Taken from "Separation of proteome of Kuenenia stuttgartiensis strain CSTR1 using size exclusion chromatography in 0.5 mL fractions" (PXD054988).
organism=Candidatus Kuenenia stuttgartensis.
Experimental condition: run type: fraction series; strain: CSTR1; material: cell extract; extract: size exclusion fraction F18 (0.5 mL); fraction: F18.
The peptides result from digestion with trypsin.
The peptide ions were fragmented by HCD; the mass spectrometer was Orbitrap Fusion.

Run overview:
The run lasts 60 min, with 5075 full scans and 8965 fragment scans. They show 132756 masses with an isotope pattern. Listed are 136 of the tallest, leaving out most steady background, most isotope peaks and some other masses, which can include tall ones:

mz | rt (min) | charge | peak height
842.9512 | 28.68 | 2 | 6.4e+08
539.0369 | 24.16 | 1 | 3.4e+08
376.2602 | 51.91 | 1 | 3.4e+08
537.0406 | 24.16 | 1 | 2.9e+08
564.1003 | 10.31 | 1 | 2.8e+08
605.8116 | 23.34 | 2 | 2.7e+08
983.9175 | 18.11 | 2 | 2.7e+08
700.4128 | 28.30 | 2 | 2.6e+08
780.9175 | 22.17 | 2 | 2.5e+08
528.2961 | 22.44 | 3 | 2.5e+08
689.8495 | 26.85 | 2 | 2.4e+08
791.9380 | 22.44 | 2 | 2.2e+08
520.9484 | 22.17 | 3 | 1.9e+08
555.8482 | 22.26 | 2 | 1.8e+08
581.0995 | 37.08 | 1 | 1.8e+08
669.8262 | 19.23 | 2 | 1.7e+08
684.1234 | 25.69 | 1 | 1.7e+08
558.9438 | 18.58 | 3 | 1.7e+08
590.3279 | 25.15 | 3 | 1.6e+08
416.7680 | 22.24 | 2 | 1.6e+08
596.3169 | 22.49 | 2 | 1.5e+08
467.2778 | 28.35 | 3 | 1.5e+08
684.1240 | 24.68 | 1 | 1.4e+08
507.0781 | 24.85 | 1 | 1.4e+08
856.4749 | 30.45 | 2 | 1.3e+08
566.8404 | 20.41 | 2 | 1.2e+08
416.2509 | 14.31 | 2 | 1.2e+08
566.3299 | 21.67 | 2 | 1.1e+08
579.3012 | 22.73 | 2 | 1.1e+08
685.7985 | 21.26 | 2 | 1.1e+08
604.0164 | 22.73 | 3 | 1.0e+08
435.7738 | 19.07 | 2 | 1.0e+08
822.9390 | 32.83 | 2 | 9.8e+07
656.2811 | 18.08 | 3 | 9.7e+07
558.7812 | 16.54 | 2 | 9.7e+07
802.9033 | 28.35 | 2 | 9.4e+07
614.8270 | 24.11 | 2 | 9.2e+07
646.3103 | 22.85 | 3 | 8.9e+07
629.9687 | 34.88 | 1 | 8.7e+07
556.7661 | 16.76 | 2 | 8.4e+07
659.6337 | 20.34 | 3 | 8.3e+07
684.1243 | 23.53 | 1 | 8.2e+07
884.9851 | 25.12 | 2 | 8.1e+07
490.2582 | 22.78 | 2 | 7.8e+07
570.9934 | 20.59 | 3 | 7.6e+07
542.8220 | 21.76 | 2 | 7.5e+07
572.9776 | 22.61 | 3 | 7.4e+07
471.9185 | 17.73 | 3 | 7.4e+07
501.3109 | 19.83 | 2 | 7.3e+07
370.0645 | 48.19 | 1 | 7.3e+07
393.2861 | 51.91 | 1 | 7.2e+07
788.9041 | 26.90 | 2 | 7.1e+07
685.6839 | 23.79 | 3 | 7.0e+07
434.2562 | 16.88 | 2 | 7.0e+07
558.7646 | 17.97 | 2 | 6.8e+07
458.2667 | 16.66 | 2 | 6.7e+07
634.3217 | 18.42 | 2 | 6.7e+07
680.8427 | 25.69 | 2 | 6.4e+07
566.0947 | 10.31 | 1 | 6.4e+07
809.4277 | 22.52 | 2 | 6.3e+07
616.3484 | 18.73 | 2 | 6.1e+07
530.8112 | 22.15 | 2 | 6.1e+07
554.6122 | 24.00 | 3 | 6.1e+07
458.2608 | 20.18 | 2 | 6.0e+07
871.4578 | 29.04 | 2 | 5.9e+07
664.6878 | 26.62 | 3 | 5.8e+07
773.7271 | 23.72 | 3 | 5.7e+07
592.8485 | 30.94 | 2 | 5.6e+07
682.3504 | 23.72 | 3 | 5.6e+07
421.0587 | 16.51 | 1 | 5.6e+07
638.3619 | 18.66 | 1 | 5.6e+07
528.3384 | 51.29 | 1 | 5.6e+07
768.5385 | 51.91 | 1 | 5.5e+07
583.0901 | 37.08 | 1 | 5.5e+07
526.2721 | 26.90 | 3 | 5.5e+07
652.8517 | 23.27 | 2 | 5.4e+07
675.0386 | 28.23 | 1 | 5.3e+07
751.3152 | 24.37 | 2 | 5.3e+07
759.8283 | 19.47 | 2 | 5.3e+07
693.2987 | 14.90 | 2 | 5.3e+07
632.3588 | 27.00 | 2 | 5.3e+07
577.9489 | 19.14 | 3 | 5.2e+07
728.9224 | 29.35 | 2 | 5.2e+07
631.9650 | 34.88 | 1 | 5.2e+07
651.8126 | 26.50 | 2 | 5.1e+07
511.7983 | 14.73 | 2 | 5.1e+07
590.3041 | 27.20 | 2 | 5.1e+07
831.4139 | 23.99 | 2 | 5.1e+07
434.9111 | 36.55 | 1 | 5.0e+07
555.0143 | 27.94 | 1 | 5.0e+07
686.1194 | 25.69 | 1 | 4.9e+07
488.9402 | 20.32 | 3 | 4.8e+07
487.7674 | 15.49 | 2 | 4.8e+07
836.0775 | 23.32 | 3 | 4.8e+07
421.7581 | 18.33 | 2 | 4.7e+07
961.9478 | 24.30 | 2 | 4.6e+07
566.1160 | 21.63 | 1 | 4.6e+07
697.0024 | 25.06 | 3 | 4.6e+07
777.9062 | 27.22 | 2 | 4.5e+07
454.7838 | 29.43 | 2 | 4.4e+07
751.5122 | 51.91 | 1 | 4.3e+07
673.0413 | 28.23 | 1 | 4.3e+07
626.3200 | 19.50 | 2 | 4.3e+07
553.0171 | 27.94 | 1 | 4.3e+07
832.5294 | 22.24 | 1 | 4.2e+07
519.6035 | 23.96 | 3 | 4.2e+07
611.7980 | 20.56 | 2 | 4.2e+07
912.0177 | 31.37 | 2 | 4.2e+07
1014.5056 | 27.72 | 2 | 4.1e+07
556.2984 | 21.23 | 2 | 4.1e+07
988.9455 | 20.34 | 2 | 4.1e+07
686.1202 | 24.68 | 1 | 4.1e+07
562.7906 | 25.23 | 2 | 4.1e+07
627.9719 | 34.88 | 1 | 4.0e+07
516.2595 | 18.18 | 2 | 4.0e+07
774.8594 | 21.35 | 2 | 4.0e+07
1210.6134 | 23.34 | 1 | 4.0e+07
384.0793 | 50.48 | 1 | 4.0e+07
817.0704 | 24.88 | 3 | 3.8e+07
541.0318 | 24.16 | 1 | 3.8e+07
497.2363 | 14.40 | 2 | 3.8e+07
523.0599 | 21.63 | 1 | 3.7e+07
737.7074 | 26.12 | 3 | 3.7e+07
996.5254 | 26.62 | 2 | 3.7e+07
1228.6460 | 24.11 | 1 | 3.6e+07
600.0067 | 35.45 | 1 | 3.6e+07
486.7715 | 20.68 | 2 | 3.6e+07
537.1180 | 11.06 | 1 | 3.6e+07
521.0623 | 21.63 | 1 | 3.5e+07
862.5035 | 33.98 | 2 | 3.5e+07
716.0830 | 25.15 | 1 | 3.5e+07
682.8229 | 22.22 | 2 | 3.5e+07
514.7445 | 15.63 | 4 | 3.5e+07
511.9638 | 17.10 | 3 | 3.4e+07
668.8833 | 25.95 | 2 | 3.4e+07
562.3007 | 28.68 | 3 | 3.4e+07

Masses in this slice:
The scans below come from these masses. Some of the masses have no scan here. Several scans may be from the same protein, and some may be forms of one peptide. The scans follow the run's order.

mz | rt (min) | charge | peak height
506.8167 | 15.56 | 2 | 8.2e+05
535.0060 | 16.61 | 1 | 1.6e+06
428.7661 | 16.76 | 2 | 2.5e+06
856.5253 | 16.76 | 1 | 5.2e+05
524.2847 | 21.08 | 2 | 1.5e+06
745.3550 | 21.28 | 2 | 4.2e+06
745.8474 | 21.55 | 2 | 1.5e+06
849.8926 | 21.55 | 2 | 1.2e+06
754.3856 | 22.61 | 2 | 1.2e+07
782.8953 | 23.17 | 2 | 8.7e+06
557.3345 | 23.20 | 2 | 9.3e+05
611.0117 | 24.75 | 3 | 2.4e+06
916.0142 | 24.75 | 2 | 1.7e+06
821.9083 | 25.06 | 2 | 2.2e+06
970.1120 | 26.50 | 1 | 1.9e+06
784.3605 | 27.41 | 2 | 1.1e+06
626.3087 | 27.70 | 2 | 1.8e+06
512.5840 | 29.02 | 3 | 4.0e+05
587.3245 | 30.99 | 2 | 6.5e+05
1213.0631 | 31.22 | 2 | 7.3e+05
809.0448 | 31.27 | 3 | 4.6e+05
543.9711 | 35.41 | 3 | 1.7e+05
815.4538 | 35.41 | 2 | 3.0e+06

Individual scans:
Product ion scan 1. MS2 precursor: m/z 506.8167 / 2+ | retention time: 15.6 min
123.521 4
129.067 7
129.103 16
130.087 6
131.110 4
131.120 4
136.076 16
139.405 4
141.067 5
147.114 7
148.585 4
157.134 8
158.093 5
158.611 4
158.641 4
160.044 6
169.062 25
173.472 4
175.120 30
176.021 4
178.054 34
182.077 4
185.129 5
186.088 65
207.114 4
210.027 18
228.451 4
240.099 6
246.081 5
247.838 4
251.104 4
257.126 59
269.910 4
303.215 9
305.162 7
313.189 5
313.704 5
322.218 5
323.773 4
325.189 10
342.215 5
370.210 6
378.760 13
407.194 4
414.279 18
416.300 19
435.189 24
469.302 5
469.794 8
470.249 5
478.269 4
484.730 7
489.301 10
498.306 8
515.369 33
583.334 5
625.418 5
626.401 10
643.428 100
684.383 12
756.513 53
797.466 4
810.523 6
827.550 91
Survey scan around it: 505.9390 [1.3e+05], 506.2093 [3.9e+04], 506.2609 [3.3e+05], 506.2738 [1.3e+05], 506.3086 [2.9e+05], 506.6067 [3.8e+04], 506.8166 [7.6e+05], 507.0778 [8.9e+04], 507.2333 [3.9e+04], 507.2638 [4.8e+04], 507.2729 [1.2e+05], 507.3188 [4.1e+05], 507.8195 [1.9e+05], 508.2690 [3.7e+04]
Potential peptides:
  GQAIQVIKR (confidence 0.99)
Protein: Asl1-like glycosyl hydrolase catalytic domain-containing protein (KsCSTR_38890, Q1PUP1, Kuenenia stuttgartiensis)
Peak annotations: 175.120: y1 +R, 303.215: y2 +K, 416.300: y3 +I, 515.369: y4 +V, 643.428: y5 +Q, 322.218: y5++, 756.513: y6 +I, 378.760: y6++, 827.550: y7 +A, 414.279: y7++, 186.088: b2 +GQ, 257.126: b3 +A, 370.210: b4 +I, 626.401: y5-NH3, 313.704: y5-NH3++, 810.523: y7-NH3, 469.794: y8-NH3++, 169.062: b2-NH3, 240.099: b3-NH3, 158.093: a2, 342.215: a4, 498.306: p-NH3++, 157.134: internal AI-CO, 185.129: internal AI, 313.189: internal QAI

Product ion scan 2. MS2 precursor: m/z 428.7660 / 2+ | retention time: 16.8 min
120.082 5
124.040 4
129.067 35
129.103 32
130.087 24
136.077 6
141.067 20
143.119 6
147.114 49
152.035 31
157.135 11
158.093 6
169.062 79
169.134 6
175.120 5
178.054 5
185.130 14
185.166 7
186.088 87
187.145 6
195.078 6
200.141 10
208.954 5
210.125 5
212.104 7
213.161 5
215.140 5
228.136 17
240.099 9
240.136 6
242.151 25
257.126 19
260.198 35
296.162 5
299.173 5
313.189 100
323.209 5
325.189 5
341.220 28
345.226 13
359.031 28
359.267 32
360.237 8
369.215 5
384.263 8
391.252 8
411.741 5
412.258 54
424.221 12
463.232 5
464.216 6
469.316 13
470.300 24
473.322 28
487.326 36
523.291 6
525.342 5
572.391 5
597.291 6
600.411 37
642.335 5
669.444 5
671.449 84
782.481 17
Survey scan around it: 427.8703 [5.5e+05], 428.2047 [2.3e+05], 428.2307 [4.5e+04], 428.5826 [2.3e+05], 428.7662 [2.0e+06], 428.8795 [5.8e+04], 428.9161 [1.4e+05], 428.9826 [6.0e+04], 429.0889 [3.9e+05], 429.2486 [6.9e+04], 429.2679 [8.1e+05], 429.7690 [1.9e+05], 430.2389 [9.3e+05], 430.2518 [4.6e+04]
Relative to scan 1, this peptide measures about 156.10 Da lighter. The peaks in common include scan 1's b2 and b3. Shifted by that mass: that scan's y2 to 147.114 (y1 here), y3 to 260.198 (y2 here), y4 to 359.267 (y3 here), y5 to 487.326 (y4 here), y6 to 600.411 (y5 here).
Potential peptides:
  GQAIQVIK (confidence 0.99)
Protein: Asl1-like glycosyl hydrolase catalytic domain-containing protein (KsCSTR_38890, Q1PUP1, Kuenenia stuttgartiensis)
Peak annotations: 147.114: y1 +K, 260.198: y2 +I, 359.267: y3 +V, 487.326: y4 +Q, 600.411: y5 +I, 671.449: y6 +A, 186.088: b2 +GQ, 257.126: b3 +A, 129.103: y1-H2O, 130.087: y1-NH3, 469.316: y4-H2O, 470.300: y4-NH3, 782.481: y7-NH3, 169.062: b2-NH3, 240.099: b3-NH3, 158.093: a2, 157.135: internal AI-CO, 185.130: internal AI, 185.166: internal VI-CO, 200.141: internal QV-CO, 213.161: internal VI, 228.136: internal QV, 242.151: internal IQ, 313.189: internal QAI, 341.220: internal IQV, 412.258: internal AIQV

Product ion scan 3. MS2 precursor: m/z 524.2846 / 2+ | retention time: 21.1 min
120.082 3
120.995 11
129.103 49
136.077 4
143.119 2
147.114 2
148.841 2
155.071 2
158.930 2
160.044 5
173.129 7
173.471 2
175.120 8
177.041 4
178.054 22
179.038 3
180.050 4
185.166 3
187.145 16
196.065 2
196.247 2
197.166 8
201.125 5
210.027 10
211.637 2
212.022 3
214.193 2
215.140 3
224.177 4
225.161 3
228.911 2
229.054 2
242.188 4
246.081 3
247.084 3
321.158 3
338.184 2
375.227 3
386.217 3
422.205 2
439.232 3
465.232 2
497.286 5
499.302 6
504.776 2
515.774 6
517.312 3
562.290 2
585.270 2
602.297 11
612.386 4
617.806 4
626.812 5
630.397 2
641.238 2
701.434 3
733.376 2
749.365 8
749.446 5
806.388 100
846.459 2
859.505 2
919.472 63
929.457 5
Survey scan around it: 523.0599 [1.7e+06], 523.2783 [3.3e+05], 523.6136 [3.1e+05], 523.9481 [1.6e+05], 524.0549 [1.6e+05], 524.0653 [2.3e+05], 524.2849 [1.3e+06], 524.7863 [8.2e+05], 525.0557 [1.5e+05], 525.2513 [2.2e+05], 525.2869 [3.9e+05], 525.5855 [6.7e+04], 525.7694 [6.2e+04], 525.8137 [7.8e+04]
Potential peptides:
  KLGFYTYR (confidence 0.99)
Protein: Asl1-like glycosyl hydrolase catalytic domain-containing protein (KsCSTR_38890, Q1PUP1, Kuenenia stuttgartiensis)
Peak annotations: 175.120: y1 +R, 338.184: y2 +Y, 439.232: y3 +T, 602.297: y4 +Y, 749.365: y5 +F, 806.388: y6 +G, 919.472: y7 +L, 242.188: b2 +KL, 321.158: y2-NH3, 422.205: y3-NH3, 585.270: y4-NH3, 224.177: b2-H2O, 225.161: b2-NH3, 214.193: a2, 515.774: p-NH3++, 120.082: imm. F, 136.077: imm. Y

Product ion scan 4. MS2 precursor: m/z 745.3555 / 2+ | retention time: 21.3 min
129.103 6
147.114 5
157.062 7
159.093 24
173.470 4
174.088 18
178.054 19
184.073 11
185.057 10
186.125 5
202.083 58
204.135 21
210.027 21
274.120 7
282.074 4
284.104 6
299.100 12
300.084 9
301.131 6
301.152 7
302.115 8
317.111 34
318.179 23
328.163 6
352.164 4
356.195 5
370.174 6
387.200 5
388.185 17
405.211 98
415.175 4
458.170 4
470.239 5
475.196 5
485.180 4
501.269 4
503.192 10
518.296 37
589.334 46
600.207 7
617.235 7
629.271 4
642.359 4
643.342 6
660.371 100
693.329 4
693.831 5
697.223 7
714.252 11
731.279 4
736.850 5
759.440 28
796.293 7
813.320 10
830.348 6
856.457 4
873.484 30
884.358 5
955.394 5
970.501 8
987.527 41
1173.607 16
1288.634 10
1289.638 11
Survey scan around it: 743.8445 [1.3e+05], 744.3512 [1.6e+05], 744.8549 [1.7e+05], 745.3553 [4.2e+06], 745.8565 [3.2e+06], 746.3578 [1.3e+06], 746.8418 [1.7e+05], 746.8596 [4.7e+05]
Potential peptides:
  NSDWNNVAAISNGK (confidence 0.99)
Protein: Asl1-like glycosyl hydrolase catalytic domain-containing protein (KsCSTR_38890, Q1PUP1, Kuenenia stuttgartiensis)
Peak annotations: 147.114: y1 +K, 204.135: y2 +G, 318.179: y3 +N, 405.211: y4 +S, 518.296: y5 +I, 589.334: y6 +A, 660.371: y7 +A, 759.440: y8 +V, 873.484: y9 +N, 987.527: y10 +N, 1173.607: y11 +W, 1288.634: y12 +D, 202.083: b2 +NS, 317.111: b3 +D, 503.192: b4 +W, 617.235: b5 +N, 731.279: b6 +N, 830.348: b7 +V, 129.103: y1-H2O, 186.125: y2-H2O, 301.152: y3-NH3, 387.200: y4-H2O, 388.185: y4-NH3, 501.269: y5-NH3, 642.359: y7-H2O, 643.342: y7-NH3, 856.457: y9-NH3, 970.501: y10-NH3, 184.073: b2-H2O, 185.057: b2-NH3, 299.100: b3-H2O, 300.084: b3-NH3, 485.180: b4-H2O, 600.207: b5-NH3, 714.252: b6-NH3, 813.320: b7-NH3, 884.358: b8-NH3, 955.394: b9-NH3, 174.088: a2, 475.196: a4, 736.850: p-NH3++, 274.120: internal DW-CO, 301.131: internal WN, 302.115: internal DW, 328.163: internal NNV, 356.195: internal NVAA, 415.175: internal WNN, 159.093: imm. W, 1289.638: y12 iso1

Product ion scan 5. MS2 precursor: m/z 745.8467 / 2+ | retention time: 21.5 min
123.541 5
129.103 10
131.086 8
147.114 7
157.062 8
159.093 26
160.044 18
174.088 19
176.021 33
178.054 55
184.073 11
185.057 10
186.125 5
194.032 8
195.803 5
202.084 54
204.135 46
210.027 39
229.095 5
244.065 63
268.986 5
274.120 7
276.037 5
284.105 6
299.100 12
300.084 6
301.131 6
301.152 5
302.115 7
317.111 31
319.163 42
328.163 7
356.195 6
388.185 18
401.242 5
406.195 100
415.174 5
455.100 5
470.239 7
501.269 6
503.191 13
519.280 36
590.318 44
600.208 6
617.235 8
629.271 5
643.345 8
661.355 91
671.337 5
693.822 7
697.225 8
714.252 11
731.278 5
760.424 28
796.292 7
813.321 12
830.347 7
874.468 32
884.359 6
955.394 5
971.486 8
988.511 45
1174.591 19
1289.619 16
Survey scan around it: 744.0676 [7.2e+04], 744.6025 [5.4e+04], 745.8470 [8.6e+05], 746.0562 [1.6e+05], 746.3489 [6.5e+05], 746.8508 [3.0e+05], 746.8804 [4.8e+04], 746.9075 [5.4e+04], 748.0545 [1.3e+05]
Compared with scan 4, this peptide measures about 0.98 Da heavier. The peaks in common include that scan's b2, b3, b4, b5, b6, b7, y1 and y2. Moved by the same mass: that scan's y3 to 319.163, y4 to 406.195, y5 to 519.280, y6 to 590.318, y7 to 661.355.
Potential peptides:
  NSDWNNVAAISN[+0.9840]GK (confidence 0.99)
Protein: Asl1-like glycosyl hydrolase catalytic domain-containing protein (KsCSTR_38890, Q1PUP1, Kuenenia stuttgartiensis)
Peak annotations: 147.114: y1 +K, 204.135: y2 +G, 319.163: y3 +N[+0.9840], 406.195: y4 +S, 519.280: y5 +I, 590.318: y6 +A, 661.355: y7 +A, 760.424: y8 +V, 874.468: y9 +N, 988.511: y10 +N, 1174.591: y11 +W, 1289.619: y12 +D, 202.084: b2 +NS, 317.111: b3 +D, 503.191: b4 +W, 617.235: b5 +N, 731.278: b6 +N, 830.347: b7 +V, 129.103: y1-H2O, 186.125: y2-H2O, 301.152: y3-H2O, 388.185: y4-H2O, 501.269: y5-H2O, 643.345: y7-H2O, 971.486: y10-NH3, 184.073: b2-H2O, 185.057: b2-NH3, 299.100: b3-H2O, 300.084: b3-NH3, 600.208: b5-NH3, 714.252: b6-NH3, 813.321: b7-NH3, 884.359: b8-NH3, 955.394: b9-NH3, 174.088: a2, 229.095: internal NN, 274.120: internal DW-CO, 301.131: internal WN, 302.115: internal DW, 328.163: internal NNV, 356.195: internal NVAA, 415.174: internal WNN, 159.093: imm. W

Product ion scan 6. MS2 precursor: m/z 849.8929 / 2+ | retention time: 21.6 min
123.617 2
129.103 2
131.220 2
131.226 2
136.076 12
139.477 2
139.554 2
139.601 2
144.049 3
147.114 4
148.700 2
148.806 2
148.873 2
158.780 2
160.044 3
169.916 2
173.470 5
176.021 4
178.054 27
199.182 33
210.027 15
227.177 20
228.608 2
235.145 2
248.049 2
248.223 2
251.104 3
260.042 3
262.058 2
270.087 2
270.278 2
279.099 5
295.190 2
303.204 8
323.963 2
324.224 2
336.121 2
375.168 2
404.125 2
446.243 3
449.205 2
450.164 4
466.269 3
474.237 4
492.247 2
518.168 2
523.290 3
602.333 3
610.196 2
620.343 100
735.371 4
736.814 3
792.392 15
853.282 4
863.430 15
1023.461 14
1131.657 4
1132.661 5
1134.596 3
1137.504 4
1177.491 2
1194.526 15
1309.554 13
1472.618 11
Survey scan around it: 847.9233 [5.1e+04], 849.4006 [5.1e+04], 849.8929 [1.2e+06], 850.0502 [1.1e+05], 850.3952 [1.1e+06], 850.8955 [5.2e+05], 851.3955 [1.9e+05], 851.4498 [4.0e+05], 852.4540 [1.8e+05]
Potential peptides:
  LIYDGNC[+57.0215]AGDPGYGVK (confidence 0.99)
Protein: Asl1-like glycosyl hydrolase catalytic domain-containing protein (KsCSTR_38890, Q1PUP1, Kuenenia stuttgartiensis)
Peak annotations: 147.114: y1 +K, 303.204: y3 +GV, 466.269: y4 +Y, 523.290: y5 +G, 620.343: y6 +P, 735.371: y7 +D, 792.392: y8 +G, 863.430: y9 +A, 1023.461: y10 +C[+57.0215], 1137.504: y11 +N, 1194.526: y12 +G, 1309.554: y13 +D, 1472.618: y14 +Y, 736.814: y14++, 227.177: b2 +LI, 129.103: y1-H2O, 1177.491: y12-NH3, 199.182: a2, 251.104: internal YD-CO, 279.099: internal YD, 336.121: internal YDG, 375.168: internal PGYG, 404.125: internal C[+57.0215]AGD, 449.205: internal IYDG, 450.164: internal YDGN, 474.237: internal PGYGV, 136.076: imm. Y

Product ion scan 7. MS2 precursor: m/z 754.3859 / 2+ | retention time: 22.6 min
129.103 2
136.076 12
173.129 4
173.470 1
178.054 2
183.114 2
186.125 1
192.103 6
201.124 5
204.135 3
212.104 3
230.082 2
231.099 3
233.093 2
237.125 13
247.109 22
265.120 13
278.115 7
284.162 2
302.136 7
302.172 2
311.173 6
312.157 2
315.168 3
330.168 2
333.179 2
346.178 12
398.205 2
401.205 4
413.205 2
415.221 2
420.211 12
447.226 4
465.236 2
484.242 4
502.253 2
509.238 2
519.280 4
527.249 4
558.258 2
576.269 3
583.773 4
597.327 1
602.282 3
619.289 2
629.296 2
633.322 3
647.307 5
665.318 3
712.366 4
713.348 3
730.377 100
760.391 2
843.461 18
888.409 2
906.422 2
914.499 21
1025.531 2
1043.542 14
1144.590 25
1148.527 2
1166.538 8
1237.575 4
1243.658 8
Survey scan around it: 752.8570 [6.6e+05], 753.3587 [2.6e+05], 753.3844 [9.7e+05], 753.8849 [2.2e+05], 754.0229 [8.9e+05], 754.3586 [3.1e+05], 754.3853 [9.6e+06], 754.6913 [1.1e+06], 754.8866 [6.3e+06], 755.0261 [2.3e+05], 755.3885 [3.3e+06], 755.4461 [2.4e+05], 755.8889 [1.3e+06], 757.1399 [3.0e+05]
Potential peptides:
  YTVTEAIPNVSEGK (confidence 0.99)
Protein: Asl1-like glycosyl hydrolase catalytic domain-containing protein (KsCSTR_38890, Q1PUP1, Kuenenia stuttgartiensis)
Peak annotations: 204.135: y2 +GK, 333.179: y3 +E, 420.211: y4 +S, 519.280: y5 +V, 633.322: y6 +N, 730.377: y7 +P, 843.461: y8 +I, 914.499: y9 +A, 1043.542: y10 +E, 1144.590: y11 +T, 1243.658: y12 +V, 265.120: b2 +YT, 465.236: b4 +VT, 665.318: b6 +EA, 129.103: y1-H2O, 186.125: y2-H2O, 315.168: y3-H2O, 502.253: y5-NH3, 712.366: y7-H2O, 713.348: y7-NH3, 1025.531: y10-H2O, 247.109: b2-H2O, 346.178: b3-H2O, 447.226: b4-H2O, 576.269: b5-H2O, 647.307: b6-H2O, 760.391: b7-H2O, 237.125: a2, 173.129: internal TV-CO, 183.114: internal TV-H2O, 201.124: internal TV, 212.104: internal PN, 231.099: internal TE, 284.162: internal TVT-H2O, 302.136: internal TEA, 302.172: internal TVT, 311.173: internal PNV, 312.157: internal VTE-H2O, 330.168: internal VTE, 398.205: internal PNVS, 401.205: internal VTEA, 415.221: internal TEAI, 527.249: internal PNVSE, 136.076: imm. Y

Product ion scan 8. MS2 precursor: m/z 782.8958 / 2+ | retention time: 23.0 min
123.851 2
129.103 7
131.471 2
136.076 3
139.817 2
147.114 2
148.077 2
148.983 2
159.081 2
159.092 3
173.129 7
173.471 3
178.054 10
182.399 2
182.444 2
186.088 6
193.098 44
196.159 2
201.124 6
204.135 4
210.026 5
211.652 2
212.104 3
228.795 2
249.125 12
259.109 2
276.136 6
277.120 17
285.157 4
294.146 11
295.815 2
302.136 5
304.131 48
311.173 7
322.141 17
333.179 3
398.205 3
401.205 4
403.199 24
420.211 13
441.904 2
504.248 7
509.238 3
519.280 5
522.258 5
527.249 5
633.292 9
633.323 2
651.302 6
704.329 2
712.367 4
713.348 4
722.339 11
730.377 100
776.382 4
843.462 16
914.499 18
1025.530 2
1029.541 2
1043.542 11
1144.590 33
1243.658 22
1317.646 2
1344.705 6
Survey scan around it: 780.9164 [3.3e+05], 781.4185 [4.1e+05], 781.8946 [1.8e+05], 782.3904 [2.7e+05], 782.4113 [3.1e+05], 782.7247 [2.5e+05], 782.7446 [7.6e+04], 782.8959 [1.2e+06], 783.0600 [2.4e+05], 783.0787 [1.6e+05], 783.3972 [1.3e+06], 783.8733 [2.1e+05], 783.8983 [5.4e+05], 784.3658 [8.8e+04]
Relative to scan 7, this peptide measures about 57.02 Da heavier. The peaks in common include that scan's y5, y6, y7, y8, y9, y10, y11 and y12. Moved by the same mass: scan 7's b2 to 322.141, b4 to 522.258, b6 to 722.339.
Potential peptides:
  [+57.0215]-YTVTEAIPNVSEGK (confidence 0.85)
  another sequence or form (confidence 0.15)
Protein: Asl1-like glycosyl hydrolase catalytic domain-containing protein (KsCSTR_38890, Q1PUP1, Kuenenia stuttgartiensis)
Peak annotations: 147.114: y1 +K, 204.135: y2 +G, 333.179: y3 +E, 420.211: y4 +S, 519.280: y5 +V, 633.323: y6 +N, 730.377: y7 +P, 843.462: y8 +I, 914.499: y9 +A, 1043.542: y10 +E, 1144.590: y11 +T, 1243.658: y12 +V, 1344.705: y13 +T, 322.141: b2 +[+57.0215]-YT, 522.258: b4 +VT, 651.302: b5 +E, 722.339: b6 +A, 129.103: y1-H2O, 712.367: y7-H2O, 713.348: y7-NH3, 1025.530: y10-H2O, 304.131: b2-H2O, 403.199: b3-H2O, 504.248: b4-H2O, 633.292: b5-H2O, 704.329: b6-H2O, 193.098: a1, 294.146: a2, 173.129: internal TV-CO, 201.124: internal TV, 212.104: internal PN, 302.136: internal TEA, 311.173: internal PNV, 398.205: internal PNVS, 401.205: internal VTEA, 527.249: internal PNVSE, 136.076: imm. Y

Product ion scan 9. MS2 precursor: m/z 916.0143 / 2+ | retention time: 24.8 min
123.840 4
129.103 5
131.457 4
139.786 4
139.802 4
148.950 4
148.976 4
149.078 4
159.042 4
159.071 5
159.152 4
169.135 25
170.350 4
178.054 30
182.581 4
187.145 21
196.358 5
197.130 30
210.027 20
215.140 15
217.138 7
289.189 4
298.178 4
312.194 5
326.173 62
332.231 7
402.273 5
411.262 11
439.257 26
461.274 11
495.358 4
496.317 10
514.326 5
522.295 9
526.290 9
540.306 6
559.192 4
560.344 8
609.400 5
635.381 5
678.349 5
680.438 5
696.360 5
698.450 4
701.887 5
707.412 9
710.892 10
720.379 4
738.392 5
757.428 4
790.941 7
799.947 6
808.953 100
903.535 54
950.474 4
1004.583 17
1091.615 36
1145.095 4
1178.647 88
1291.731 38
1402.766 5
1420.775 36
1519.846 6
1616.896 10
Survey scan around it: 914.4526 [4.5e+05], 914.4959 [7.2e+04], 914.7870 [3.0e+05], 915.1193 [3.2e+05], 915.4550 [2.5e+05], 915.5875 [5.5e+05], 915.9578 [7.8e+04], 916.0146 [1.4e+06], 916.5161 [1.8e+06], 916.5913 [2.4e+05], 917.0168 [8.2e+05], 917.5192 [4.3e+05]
Potential peptides:
  TLPVEISSTPVFVEGKK (confidence 0.99)
Protein: Asl1-like glycosyl hydrolase catalytic domain-containing protein (KsCSTR_38890, Q1PUP1, Kuenenia stuttgartiensis)
Peak annotations: 332.231: y3 +GKK, 461.274: y4 +E, 560.344: y5 +V, 707.412: y6 +F, 903.535: y8 +PV, 1004.583: y9 +T, 1091.615: y10 +S, 1178.647: y11 +S, 1291.731: y12 +I, 1420.775: y13 +E, 710.892: y13++, 1519.846: y14 +V, 1616.896: y15 +P, 808.953: y15++, 215.140: b2 +TL, 312.194: b3 +P, 411.262: b4 +V, 540.306: b5 +E, 129.103: y1-H2O, 1402.766: y13-H2O, 701.887: y13-H2O++, 799.947: y15-H2O++, 197.130: b2-H2O, 522.295: b5-H2O, 635.381: b6-H2O, 187.145: a2, 298.178: internal TPV, 326.173: internal PVE, 439.257: internal LPVE, 526.290: internal PVEIS

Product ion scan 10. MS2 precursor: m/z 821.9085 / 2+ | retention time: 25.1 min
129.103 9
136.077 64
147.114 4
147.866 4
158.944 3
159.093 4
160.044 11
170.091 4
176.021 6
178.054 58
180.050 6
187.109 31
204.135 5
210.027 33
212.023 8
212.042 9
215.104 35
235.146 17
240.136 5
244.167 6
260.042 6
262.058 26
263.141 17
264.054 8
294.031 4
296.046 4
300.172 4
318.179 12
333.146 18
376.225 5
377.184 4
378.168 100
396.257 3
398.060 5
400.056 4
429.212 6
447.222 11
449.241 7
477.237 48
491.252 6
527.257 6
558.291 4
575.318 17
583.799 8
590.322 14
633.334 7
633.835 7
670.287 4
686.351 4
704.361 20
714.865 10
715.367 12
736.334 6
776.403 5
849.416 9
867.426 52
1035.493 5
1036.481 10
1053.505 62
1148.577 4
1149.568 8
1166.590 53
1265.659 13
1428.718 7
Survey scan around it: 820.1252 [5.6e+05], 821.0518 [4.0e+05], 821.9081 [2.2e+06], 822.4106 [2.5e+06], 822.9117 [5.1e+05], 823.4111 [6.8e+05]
Potential peptides:
  DVYVLWYEKENGK (confidence 0.99)
Protein: Asl1-like glycosyl hydrolase catalytic domain-containing protein (KsCSTR_38890, Q1PUP1, Kuenenia stuttgartiensis)
Peak annotations: 147.114: y1 +K, 204.135: y2 +G, 318.179: y3 +N, 447.222: y4 +E, 575.318: y5 +K, 704.361: y6 +E, 867.426: y7 +Y, 1053.505: y8 +W, 527.257: y8++, 1166.590: y9 +L, 583.799: y9++, 1265.659: y10 +V, 633.334: y10++, 1428.718: y11 +Y, 714.865: y11++, 215.104: b2 +DV, 378.168: b3 +Y, 477.237: b4 +V, 590.322: b5 +L, 776.403: b6 +W, 129.103: y1-H2O, 429.212: y4-H2O, 558.291: y5-NH3, 686.351: y6-H2O, 849.416: y7-H2O, 1035.493: y8-H2O, 1036.481: y8-NH3, 1148.577: y9-H2O, 1149.568: y9-NH3, 187.109: a2, 449.241: a4, 235.146: internal VY-CO, 263.141: internal VY, 300.172: internal LW, 376.225: internal YVL, 136.077: imm. Y, 159.093: imm. W, 633.835: y10++ iso1, 715.367: y11++ iso1

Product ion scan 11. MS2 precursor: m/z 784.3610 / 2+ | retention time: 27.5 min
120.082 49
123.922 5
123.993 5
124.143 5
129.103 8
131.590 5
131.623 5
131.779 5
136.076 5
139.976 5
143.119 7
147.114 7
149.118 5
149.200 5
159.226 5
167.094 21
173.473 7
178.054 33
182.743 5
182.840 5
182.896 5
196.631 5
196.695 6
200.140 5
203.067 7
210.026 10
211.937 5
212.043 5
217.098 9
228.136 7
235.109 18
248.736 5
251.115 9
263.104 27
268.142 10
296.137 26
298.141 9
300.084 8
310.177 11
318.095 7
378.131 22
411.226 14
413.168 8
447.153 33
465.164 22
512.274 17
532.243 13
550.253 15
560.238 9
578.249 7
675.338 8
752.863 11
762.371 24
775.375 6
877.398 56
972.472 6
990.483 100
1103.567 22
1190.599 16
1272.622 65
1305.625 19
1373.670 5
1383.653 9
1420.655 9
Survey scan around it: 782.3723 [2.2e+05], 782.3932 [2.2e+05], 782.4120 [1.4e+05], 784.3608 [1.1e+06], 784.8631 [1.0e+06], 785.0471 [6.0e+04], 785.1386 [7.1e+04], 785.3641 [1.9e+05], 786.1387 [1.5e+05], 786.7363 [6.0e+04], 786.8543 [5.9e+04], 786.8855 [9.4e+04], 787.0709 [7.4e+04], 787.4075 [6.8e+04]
Potential peptides:
  FDDSIIDSYTTYK (confidence 0.99)
Protein: Asl1-like glycosyl hydrolase catalytic domain-containing protein (KsCSTR_38890, Q1PUP1, Kuenenia stuttgartiensis)
Peak annotations: 147.114: y1 +K, 310.177: y2 +Y, 411.226: y3 +T, 512.274: y4 +T, 675.338: y5 +Y, 762.371: y6 +S, 877.398: y7 +D, 990.483: y8 +I, 1103.567: y9 +I, 1190.599: y10 +S, 1305.625: y11 +D, 1420.655: y12 +D, 263.104: b2 +FD, 378.131: b3 +D, 465.164: b4 +S, 578.249: b5 +I, 129.103: y1-H2O, 972.472: y8-H2O, 447.153: b4-H2O, 560.238: b5-H2O, 235.109: a2, 550.253: a5, 203.067: internal DS, 300.084: internal DDS-H2O, 318.095: internal DDS, 120.082: imm. F, 136.076: imm. Y

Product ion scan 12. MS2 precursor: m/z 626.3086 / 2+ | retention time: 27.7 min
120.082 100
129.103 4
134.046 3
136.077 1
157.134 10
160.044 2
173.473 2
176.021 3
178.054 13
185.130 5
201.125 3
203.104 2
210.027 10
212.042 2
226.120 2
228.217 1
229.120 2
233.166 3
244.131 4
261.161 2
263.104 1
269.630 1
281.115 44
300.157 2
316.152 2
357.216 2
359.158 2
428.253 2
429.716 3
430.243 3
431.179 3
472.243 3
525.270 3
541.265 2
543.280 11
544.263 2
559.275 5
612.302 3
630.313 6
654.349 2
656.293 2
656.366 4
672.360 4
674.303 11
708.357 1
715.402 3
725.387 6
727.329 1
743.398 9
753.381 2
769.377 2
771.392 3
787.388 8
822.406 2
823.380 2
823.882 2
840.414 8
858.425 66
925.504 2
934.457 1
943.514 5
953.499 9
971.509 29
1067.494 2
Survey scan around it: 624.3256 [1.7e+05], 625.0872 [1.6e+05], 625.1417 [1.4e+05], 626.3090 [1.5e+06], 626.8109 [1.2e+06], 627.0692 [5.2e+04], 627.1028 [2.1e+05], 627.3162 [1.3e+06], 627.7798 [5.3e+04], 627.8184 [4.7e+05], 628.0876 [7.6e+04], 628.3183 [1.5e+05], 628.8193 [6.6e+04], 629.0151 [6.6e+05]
Potential peptides:
  ALDKDSIDIFD (confidence 0.99)
Protein: Asl1-like glycosyl hydrolase catalytic domain-containing protein (KsCSTR_38890, Q1PUP1, Kuenenia stuttgartiensis)
Peak annotations: 134.046: y1 +D, 281.115: y2 +F, 1067.494: y9, 185.130: b2 +AL, 300.157: b3 +D, 428.253: b4 +K, 543.280: b5 +D, 630.313: b6 +S, 743.398: b7 +I, 858.425: b8 +D, 429.716: b8++, 971.509: b9 +I, 263.104: y2-H2O, 934.457: y8-H2O, 525.270: b5-H2O, 612.302: b6-H2O, 725.387: b7-H2O, 840.414: b8-H2O, 953.499: b9-H2O, 157.134: a2, 715.402: a7, 943.514: a9, 201.125: internal SI, 229.120: internal LD, 233.166: internal IF-CO, 244.131: internal DK, 261.161: internal IF, 316.152: internal DSI, 357.216: internal LDK, 359.158: internal DKD, 431.179: internal DSID, 472.243: internal LDKD, 120.082: imm. F

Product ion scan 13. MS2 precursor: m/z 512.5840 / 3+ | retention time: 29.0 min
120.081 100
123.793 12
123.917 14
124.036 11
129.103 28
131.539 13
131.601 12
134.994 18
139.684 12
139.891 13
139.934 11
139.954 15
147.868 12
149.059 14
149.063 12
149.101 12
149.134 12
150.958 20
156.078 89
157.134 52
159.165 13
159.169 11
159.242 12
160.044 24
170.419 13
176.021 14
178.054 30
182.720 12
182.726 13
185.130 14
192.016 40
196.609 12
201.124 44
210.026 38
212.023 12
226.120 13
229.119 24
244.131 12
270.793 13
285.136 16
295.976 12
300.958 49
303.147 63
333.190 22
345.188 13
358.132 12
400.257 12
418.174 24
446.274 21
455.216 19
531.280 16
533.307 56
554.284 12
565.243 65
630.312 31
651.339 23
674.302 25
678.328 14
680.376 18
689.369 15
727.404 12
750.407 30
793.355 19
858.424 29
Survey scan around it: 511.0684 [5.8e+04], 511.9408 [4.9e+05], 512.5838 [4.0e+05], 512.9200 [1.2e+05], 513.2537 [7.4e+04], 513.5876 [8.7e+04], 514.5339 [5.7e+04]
Compared with scan 12, the neutral mass is about 284.13 Da heavier. Shared peaks include that scan's b2, b6 and b8. Shifted by that mass: scan 12's y1 to 418.174 (y3 here), y2 to 565.243 (y4 here).
Potential peptides:
  ALDKDSIDIFDFH (confidence 0.99)
Protein: Asl1-like glycosyl hydrolase catalytic domain-containing protein (KsCSTR_38890, Q1PUP1, Kuenenia stuttgartiensis)
Peak annotations: 156.078: y1 +H, 303.147: y2 +F, 418.174: y3 +D, 565.243: y4 +F, 678.328: y5 +I, 793.355: y6 +D, 185.130: b2 +AL, 630.312: b6, 858.424: b8 +ID, 285.136: y2-H2O, 157.134: a2, 120.081: imm. F

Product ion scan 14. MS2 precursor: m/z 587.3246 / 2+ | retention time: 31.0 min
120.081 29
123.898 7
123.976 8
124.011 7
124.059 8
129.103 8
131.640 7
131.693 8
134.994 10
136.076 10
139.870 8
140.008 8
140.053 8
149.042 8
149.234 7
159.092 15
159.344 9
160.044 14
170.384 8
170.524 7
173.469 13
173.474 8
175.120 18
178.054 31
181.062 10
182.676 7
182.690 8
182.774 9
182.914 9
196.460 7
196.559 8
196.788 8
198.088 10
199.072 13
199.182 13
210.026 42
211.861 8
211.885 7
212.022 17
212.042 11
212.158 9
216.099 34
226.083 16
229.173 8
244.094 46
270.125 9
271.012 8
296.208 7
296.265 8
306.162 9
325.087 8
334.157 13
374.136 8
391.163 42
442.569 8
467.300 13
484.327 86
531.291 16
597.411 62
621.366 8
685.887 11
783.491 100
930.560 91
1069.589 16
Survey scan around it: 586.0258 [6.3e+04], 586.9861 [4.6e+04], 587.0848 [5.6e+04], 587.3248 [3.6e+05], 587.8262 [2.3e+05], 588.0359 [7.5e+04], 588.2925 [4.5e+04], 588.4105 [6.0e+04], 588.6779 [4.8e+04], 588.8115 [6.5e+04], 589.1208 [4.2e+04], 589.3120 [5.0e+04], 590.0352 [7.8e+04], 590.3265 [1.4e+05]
Potential peptides:
  NEFWLPVIR (confidence 0.99)
Protein: Asl1-like glycosyl hydrolase catalytic domain-containing protein (KsCSTR_38890, Q1PUP1, Kuenenia stuttgartiensis)
Peak annotations: 175.120: y1 +R, 484.327: y4 +PVI, 597.411: y5 +L, 783.491: y6 +W, 930.560: y7 +F, 244.094: b2 +NE, 391.163: b3 +F, 467.300: y4-NH3, 226.083: b2-H2O, 374.136: b3-NH3, 216.099: a2, 306.162: internal FW-CO, 334.157: internal FW, 120.081: imm. F, 159.092: imm. W

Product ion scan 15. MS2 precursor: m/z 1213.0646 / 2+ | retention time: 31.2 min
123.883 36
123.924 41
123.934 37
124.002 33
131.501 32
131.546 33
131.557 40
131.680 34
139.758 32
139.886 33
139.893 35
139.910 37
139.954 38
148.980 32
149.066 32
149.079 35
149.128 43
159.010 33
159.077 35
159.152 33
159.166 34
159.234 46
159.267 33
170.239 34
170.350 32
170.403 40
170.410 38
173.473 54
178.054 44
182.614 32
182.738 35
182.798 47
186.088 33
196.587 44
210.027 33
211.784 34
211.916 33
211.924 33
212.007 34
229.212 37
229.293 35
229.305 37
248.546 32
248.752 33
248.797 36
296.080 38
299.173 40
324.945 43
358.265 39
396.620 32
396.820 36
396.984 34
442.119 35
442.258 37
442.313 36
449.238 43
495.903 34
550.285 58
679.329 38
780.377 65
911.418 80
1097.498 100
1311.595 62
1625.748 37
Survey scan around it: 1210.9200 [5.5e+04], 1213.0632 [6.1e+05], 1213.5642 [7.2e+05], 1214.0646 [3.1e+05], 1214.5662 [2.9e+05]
Potential peptides:
  NALDESGLTNVDVWMTETGASSK (confidence 0.90)
Protein: Asl1-like glycosyl hydrolase catalytic domain-containing protein (KsCSTR_38890, Q1PUP1, Kuenenia stuttgartiensis)
Peak annotations: 449.238: y5, 550.285: y6 +T, 679.329: y7 +E, 780.377: y8 +T, 911.418: y9 +M, 1097.498: y10 +W, 1311.595: y12 +DV, 1625.748: y15 +TNV, 186.088: b2 +NA, 299.173: b3 +L

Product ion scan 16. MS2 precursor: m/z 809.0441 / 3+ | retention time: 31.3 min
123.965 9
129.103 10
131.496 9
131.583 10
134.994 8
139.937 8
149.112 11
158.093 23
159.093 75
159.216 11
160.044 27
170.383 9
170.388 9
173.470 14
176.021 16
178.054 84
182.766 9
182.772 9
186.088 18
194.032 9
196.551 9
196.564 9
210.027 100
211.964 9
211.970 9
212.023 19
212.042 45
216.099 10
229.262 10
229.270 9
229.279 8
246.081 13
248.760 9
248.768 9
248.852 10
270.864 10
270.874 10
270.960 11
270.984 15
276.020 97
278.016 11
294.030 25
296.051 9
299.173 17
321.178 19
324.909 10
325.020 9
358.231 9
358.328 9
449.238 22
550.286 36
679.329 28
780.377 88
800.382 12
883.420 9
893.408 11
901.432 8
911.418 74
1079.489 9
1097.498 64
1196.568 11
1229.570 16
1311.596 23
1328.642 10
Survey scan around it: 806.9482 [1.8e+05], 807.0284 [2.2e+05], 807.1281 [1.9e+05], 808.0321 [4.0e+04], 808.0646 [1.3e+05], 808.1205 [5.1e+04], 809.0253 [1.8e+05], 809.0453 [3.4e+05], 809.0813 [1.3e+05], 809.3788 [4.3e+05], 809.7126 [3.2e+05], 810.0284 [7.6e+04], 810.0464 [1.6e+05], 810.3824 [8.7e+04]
Same neutral mass as scan 15, at another charge and at about the same time. Shared peaks include scan 15's b3, y5, y6, y7, y8, y9, y10 and y12.
Potential peptides:
  NALDESGLTNVDVWMTETGASSK (confidence 0.99)
Protein: Asl1-like glycosyl hydrolase catalytic domain-containing protein (KsCSTR_38890, Q1PUP1, Kuenenia stuttgartiensis)
Peak annotations: 321.178: y3 +SSK, 449.238: y5 +GA, 550.286: y6 +T, 679.329: y7 +E, 780.377: y8 +T, 911.418: y9 +M, 1097.498: y10 +W, 1196.568: y11 +V, 1311.596: y12 +D, 186.088: b2 +NA, 299.173: b3 +L, 800.382: b8, 901.432: b9 +T, 1229.570: b12 +NVD, 1328.642: b13 +V, 129.103: y1-H2O, 893.408: y9-H2O, 1079.489: y10-H2O, 883.420: b9-H2O, 158.093: a2, 216.099: internal TN, 159.093: imm. W

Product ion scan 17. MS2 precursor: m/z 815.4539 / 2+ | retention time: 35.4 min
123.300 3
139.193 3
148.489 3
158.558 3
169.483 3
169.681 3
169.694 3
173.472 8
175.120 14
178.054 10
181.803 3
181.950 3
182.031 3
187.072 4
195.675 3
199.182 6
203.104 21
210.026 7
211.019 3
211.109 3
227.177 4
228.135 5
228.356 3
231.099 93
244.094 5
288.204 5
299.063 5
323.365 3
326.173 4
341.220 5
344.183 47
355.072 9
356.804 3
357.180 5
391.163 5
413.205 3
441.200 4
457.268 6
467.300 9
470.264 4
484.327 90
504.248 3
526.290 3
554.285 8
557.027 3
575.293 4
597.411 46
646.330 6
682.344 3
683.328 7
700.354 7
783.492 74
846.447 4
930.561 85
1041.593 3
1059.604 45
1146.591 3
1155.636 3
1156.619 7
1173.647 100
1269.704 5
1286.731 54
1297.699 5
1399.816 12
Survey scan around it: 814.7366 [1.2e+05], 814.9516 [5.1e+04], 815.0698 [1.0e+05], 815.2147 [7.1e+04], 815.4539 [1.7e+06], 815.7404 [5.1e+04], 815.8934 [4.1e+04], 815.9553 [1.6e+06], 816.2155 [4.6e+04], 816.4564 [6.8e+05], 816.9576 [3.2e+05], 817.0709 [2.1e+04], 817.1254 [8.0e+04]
Compared with scan 14, the neutral mass is about 456.26 Da heavier. Recurring here: that scan's y1, y4, y5, y6 and y7. Moved by the same mass: that scan's b2 to 700.354 (b6 here).
Potential peptides:
  TEILNEFWLPVIR (confidence 0.99)
Protein: Asl1-like glycosyl hydrolase catalytic domain-containing protein (KsCSTR_38890, Q1PUP1, Kuenenia stuttgartiensis)
Peak annotations: 175.120: y1 +R, 288.204: y2 +I, 484.327: y4 +PV, 597.411: y5 +L, 783.492: y6 +W, 930.561: y7 +F, 1059.604: y8 +E, 1173.647: y9 +N, 1286.731: y10 +L, 1399.816: y11 +I, 231.099: b2 +TE, 344.183: b3 +I, 457.268: b4 +L, 700.354: b6 +NE, 1146.591: b9 +FWL, 467.300: y4-NH3, 1041.593: y8-H2O, 1155.636: y9-H2O, 1156.619: y9-NH3, 1269.704: y10-NH3, 326.173: b3-H2O, 554.285: b5-NH3, 682.344: b6-H2O, 683.328: b6-NH3, 203.104: a2, 199.182: internal IL-CO, 227.177: internal IL, 228.135: internal LN, 244.094: internal NE, 341.220: internal ILN, 357.180: internal LNE, 391.163: internal NEF, 470.264: internal EILN, 504.248: internal LNEF

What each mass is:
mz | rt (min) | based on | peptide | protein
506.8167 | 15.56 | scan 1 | GQAIQVIKR | Asl1-like glycosyl hydrolase catalytic domain-containing protein (Q1PUP1)
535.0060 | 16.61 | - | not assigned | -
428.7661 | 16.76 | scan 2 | GQAIQVIK | Asl1-like glycosyl hydrolase catalytic domain-containing protein (Q1PUP1)
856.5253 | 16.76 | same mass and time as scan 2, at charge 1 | GQAIQVIK | Asl1-like glycosyl hydrolase catalytic domain-containing protein (Q1PUP1)
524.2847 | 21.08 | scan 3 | KLGFYTYR | Asl1-like glycosyl hydrolase catalytic domain-containing protein (Q1PUP1)
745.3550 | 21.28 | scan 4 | NSDWNNVAAISNGK | Asl1-like glycosyl hydrolase catalytic domain-containing protein (Q1PUP1)
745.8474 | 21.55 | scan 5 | NSDWNNVAAISN[+0.9840]GK | Asl1-like glycosyl hydrolase catalytic domain-containing protein (Q1PUP1)
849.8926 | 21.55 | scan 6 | LIYDGNC[+57.0215]AGDPGYGVK | Asl1-like glycosyl hydrolase catalytic domain-containing protein (Q1PUP1)
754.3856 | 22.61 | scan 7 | YTVTEAIPNVSEGK | Asl1-like glycosyl hydrolase catalytic domain-containing protein (Q1PUP1)
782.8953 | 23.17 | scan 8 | [+57.0215]-YTVTEAIPNVSEGK | Asl1-like glycosyl hydrolase catalytic domain-containing protein (Q1PUP1)
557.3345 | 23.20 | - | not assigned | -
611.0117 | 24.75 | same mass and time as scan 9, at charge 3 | TLPVEISSTPVFVEGKK | Asl1-like glycosyl hydrolase catalytic domain-containing protein (Q1PUP1)
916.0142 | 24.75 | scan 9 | TLPVEISSTPVFVEGKK | Asl1-like glycosyl hydrolase catalytic domain-containing protein (Q1PUP1)
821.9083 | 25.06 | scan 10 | DVYVLWYEKENGK | Asl1-like glycosyl hydrolase catalytic domain-containing protein (Q1PUP1)
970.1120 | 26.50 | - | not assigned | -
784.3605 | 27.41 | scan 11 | FDDSIIDSYTTYK | Asl1-like glycosyl hydrolase catalytic domain-containing protein (Q1PUP1)
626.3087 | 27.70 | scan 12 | ALDKDSIDIFD | Asl1-like glycosyl hydrolase catalytic domain-containing protein (Q1PUP1)
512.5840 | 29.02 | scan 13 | ALDKDSIDIFDFH | Asl1-like glycosyl hydrolase catalytic domain-containing protein (Q1PUP1)
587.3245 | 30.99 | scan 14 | NEFWLPVIR | Asl1-like glycosyl hydrolase catalytic domain-containing protein (Q1PUP1)
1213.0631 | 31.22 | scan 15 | NALDESGLTNVDVWMTETGASSK | Asl1-like glycosyl hydrolase catalytic domain-containing protein (Q1PUP1)
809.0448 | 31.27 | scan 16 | NALDESGLTNVDVWMTETGASSK | Asl1-like glycosyl hydrolase catalytic domain-containing protein (Q1PUP1)
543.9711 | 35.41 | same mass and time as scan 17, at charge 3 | TEILNEFWLPVIR | Asl1-like glycosyl hydrolase catalytic domain-containing protein (Q1PUP1)
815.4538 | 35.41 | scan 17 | TEILNEFWLPVIR | Asl1-like glycosyl hydrolase catalytic domain-containing protein (Q1PUP1)

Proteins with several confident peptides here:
- Scans 1, 2, 3, 4, 5, 6, 7, 8, 9, 10, 11, 12, 13, 14, 15, 16 and 17: 14 peptides of Asl1-like glycosyl hydrolase catalytic domain-containing protein (KsCSTR_38890, Q1PUP1, Kuenenia stuttgartiensis). These scans cover residues 296-321, 323-335, 339-361, 366-374, 410-433, 441-454, 468-480, 493-506 and 527-543 of its 757 residues.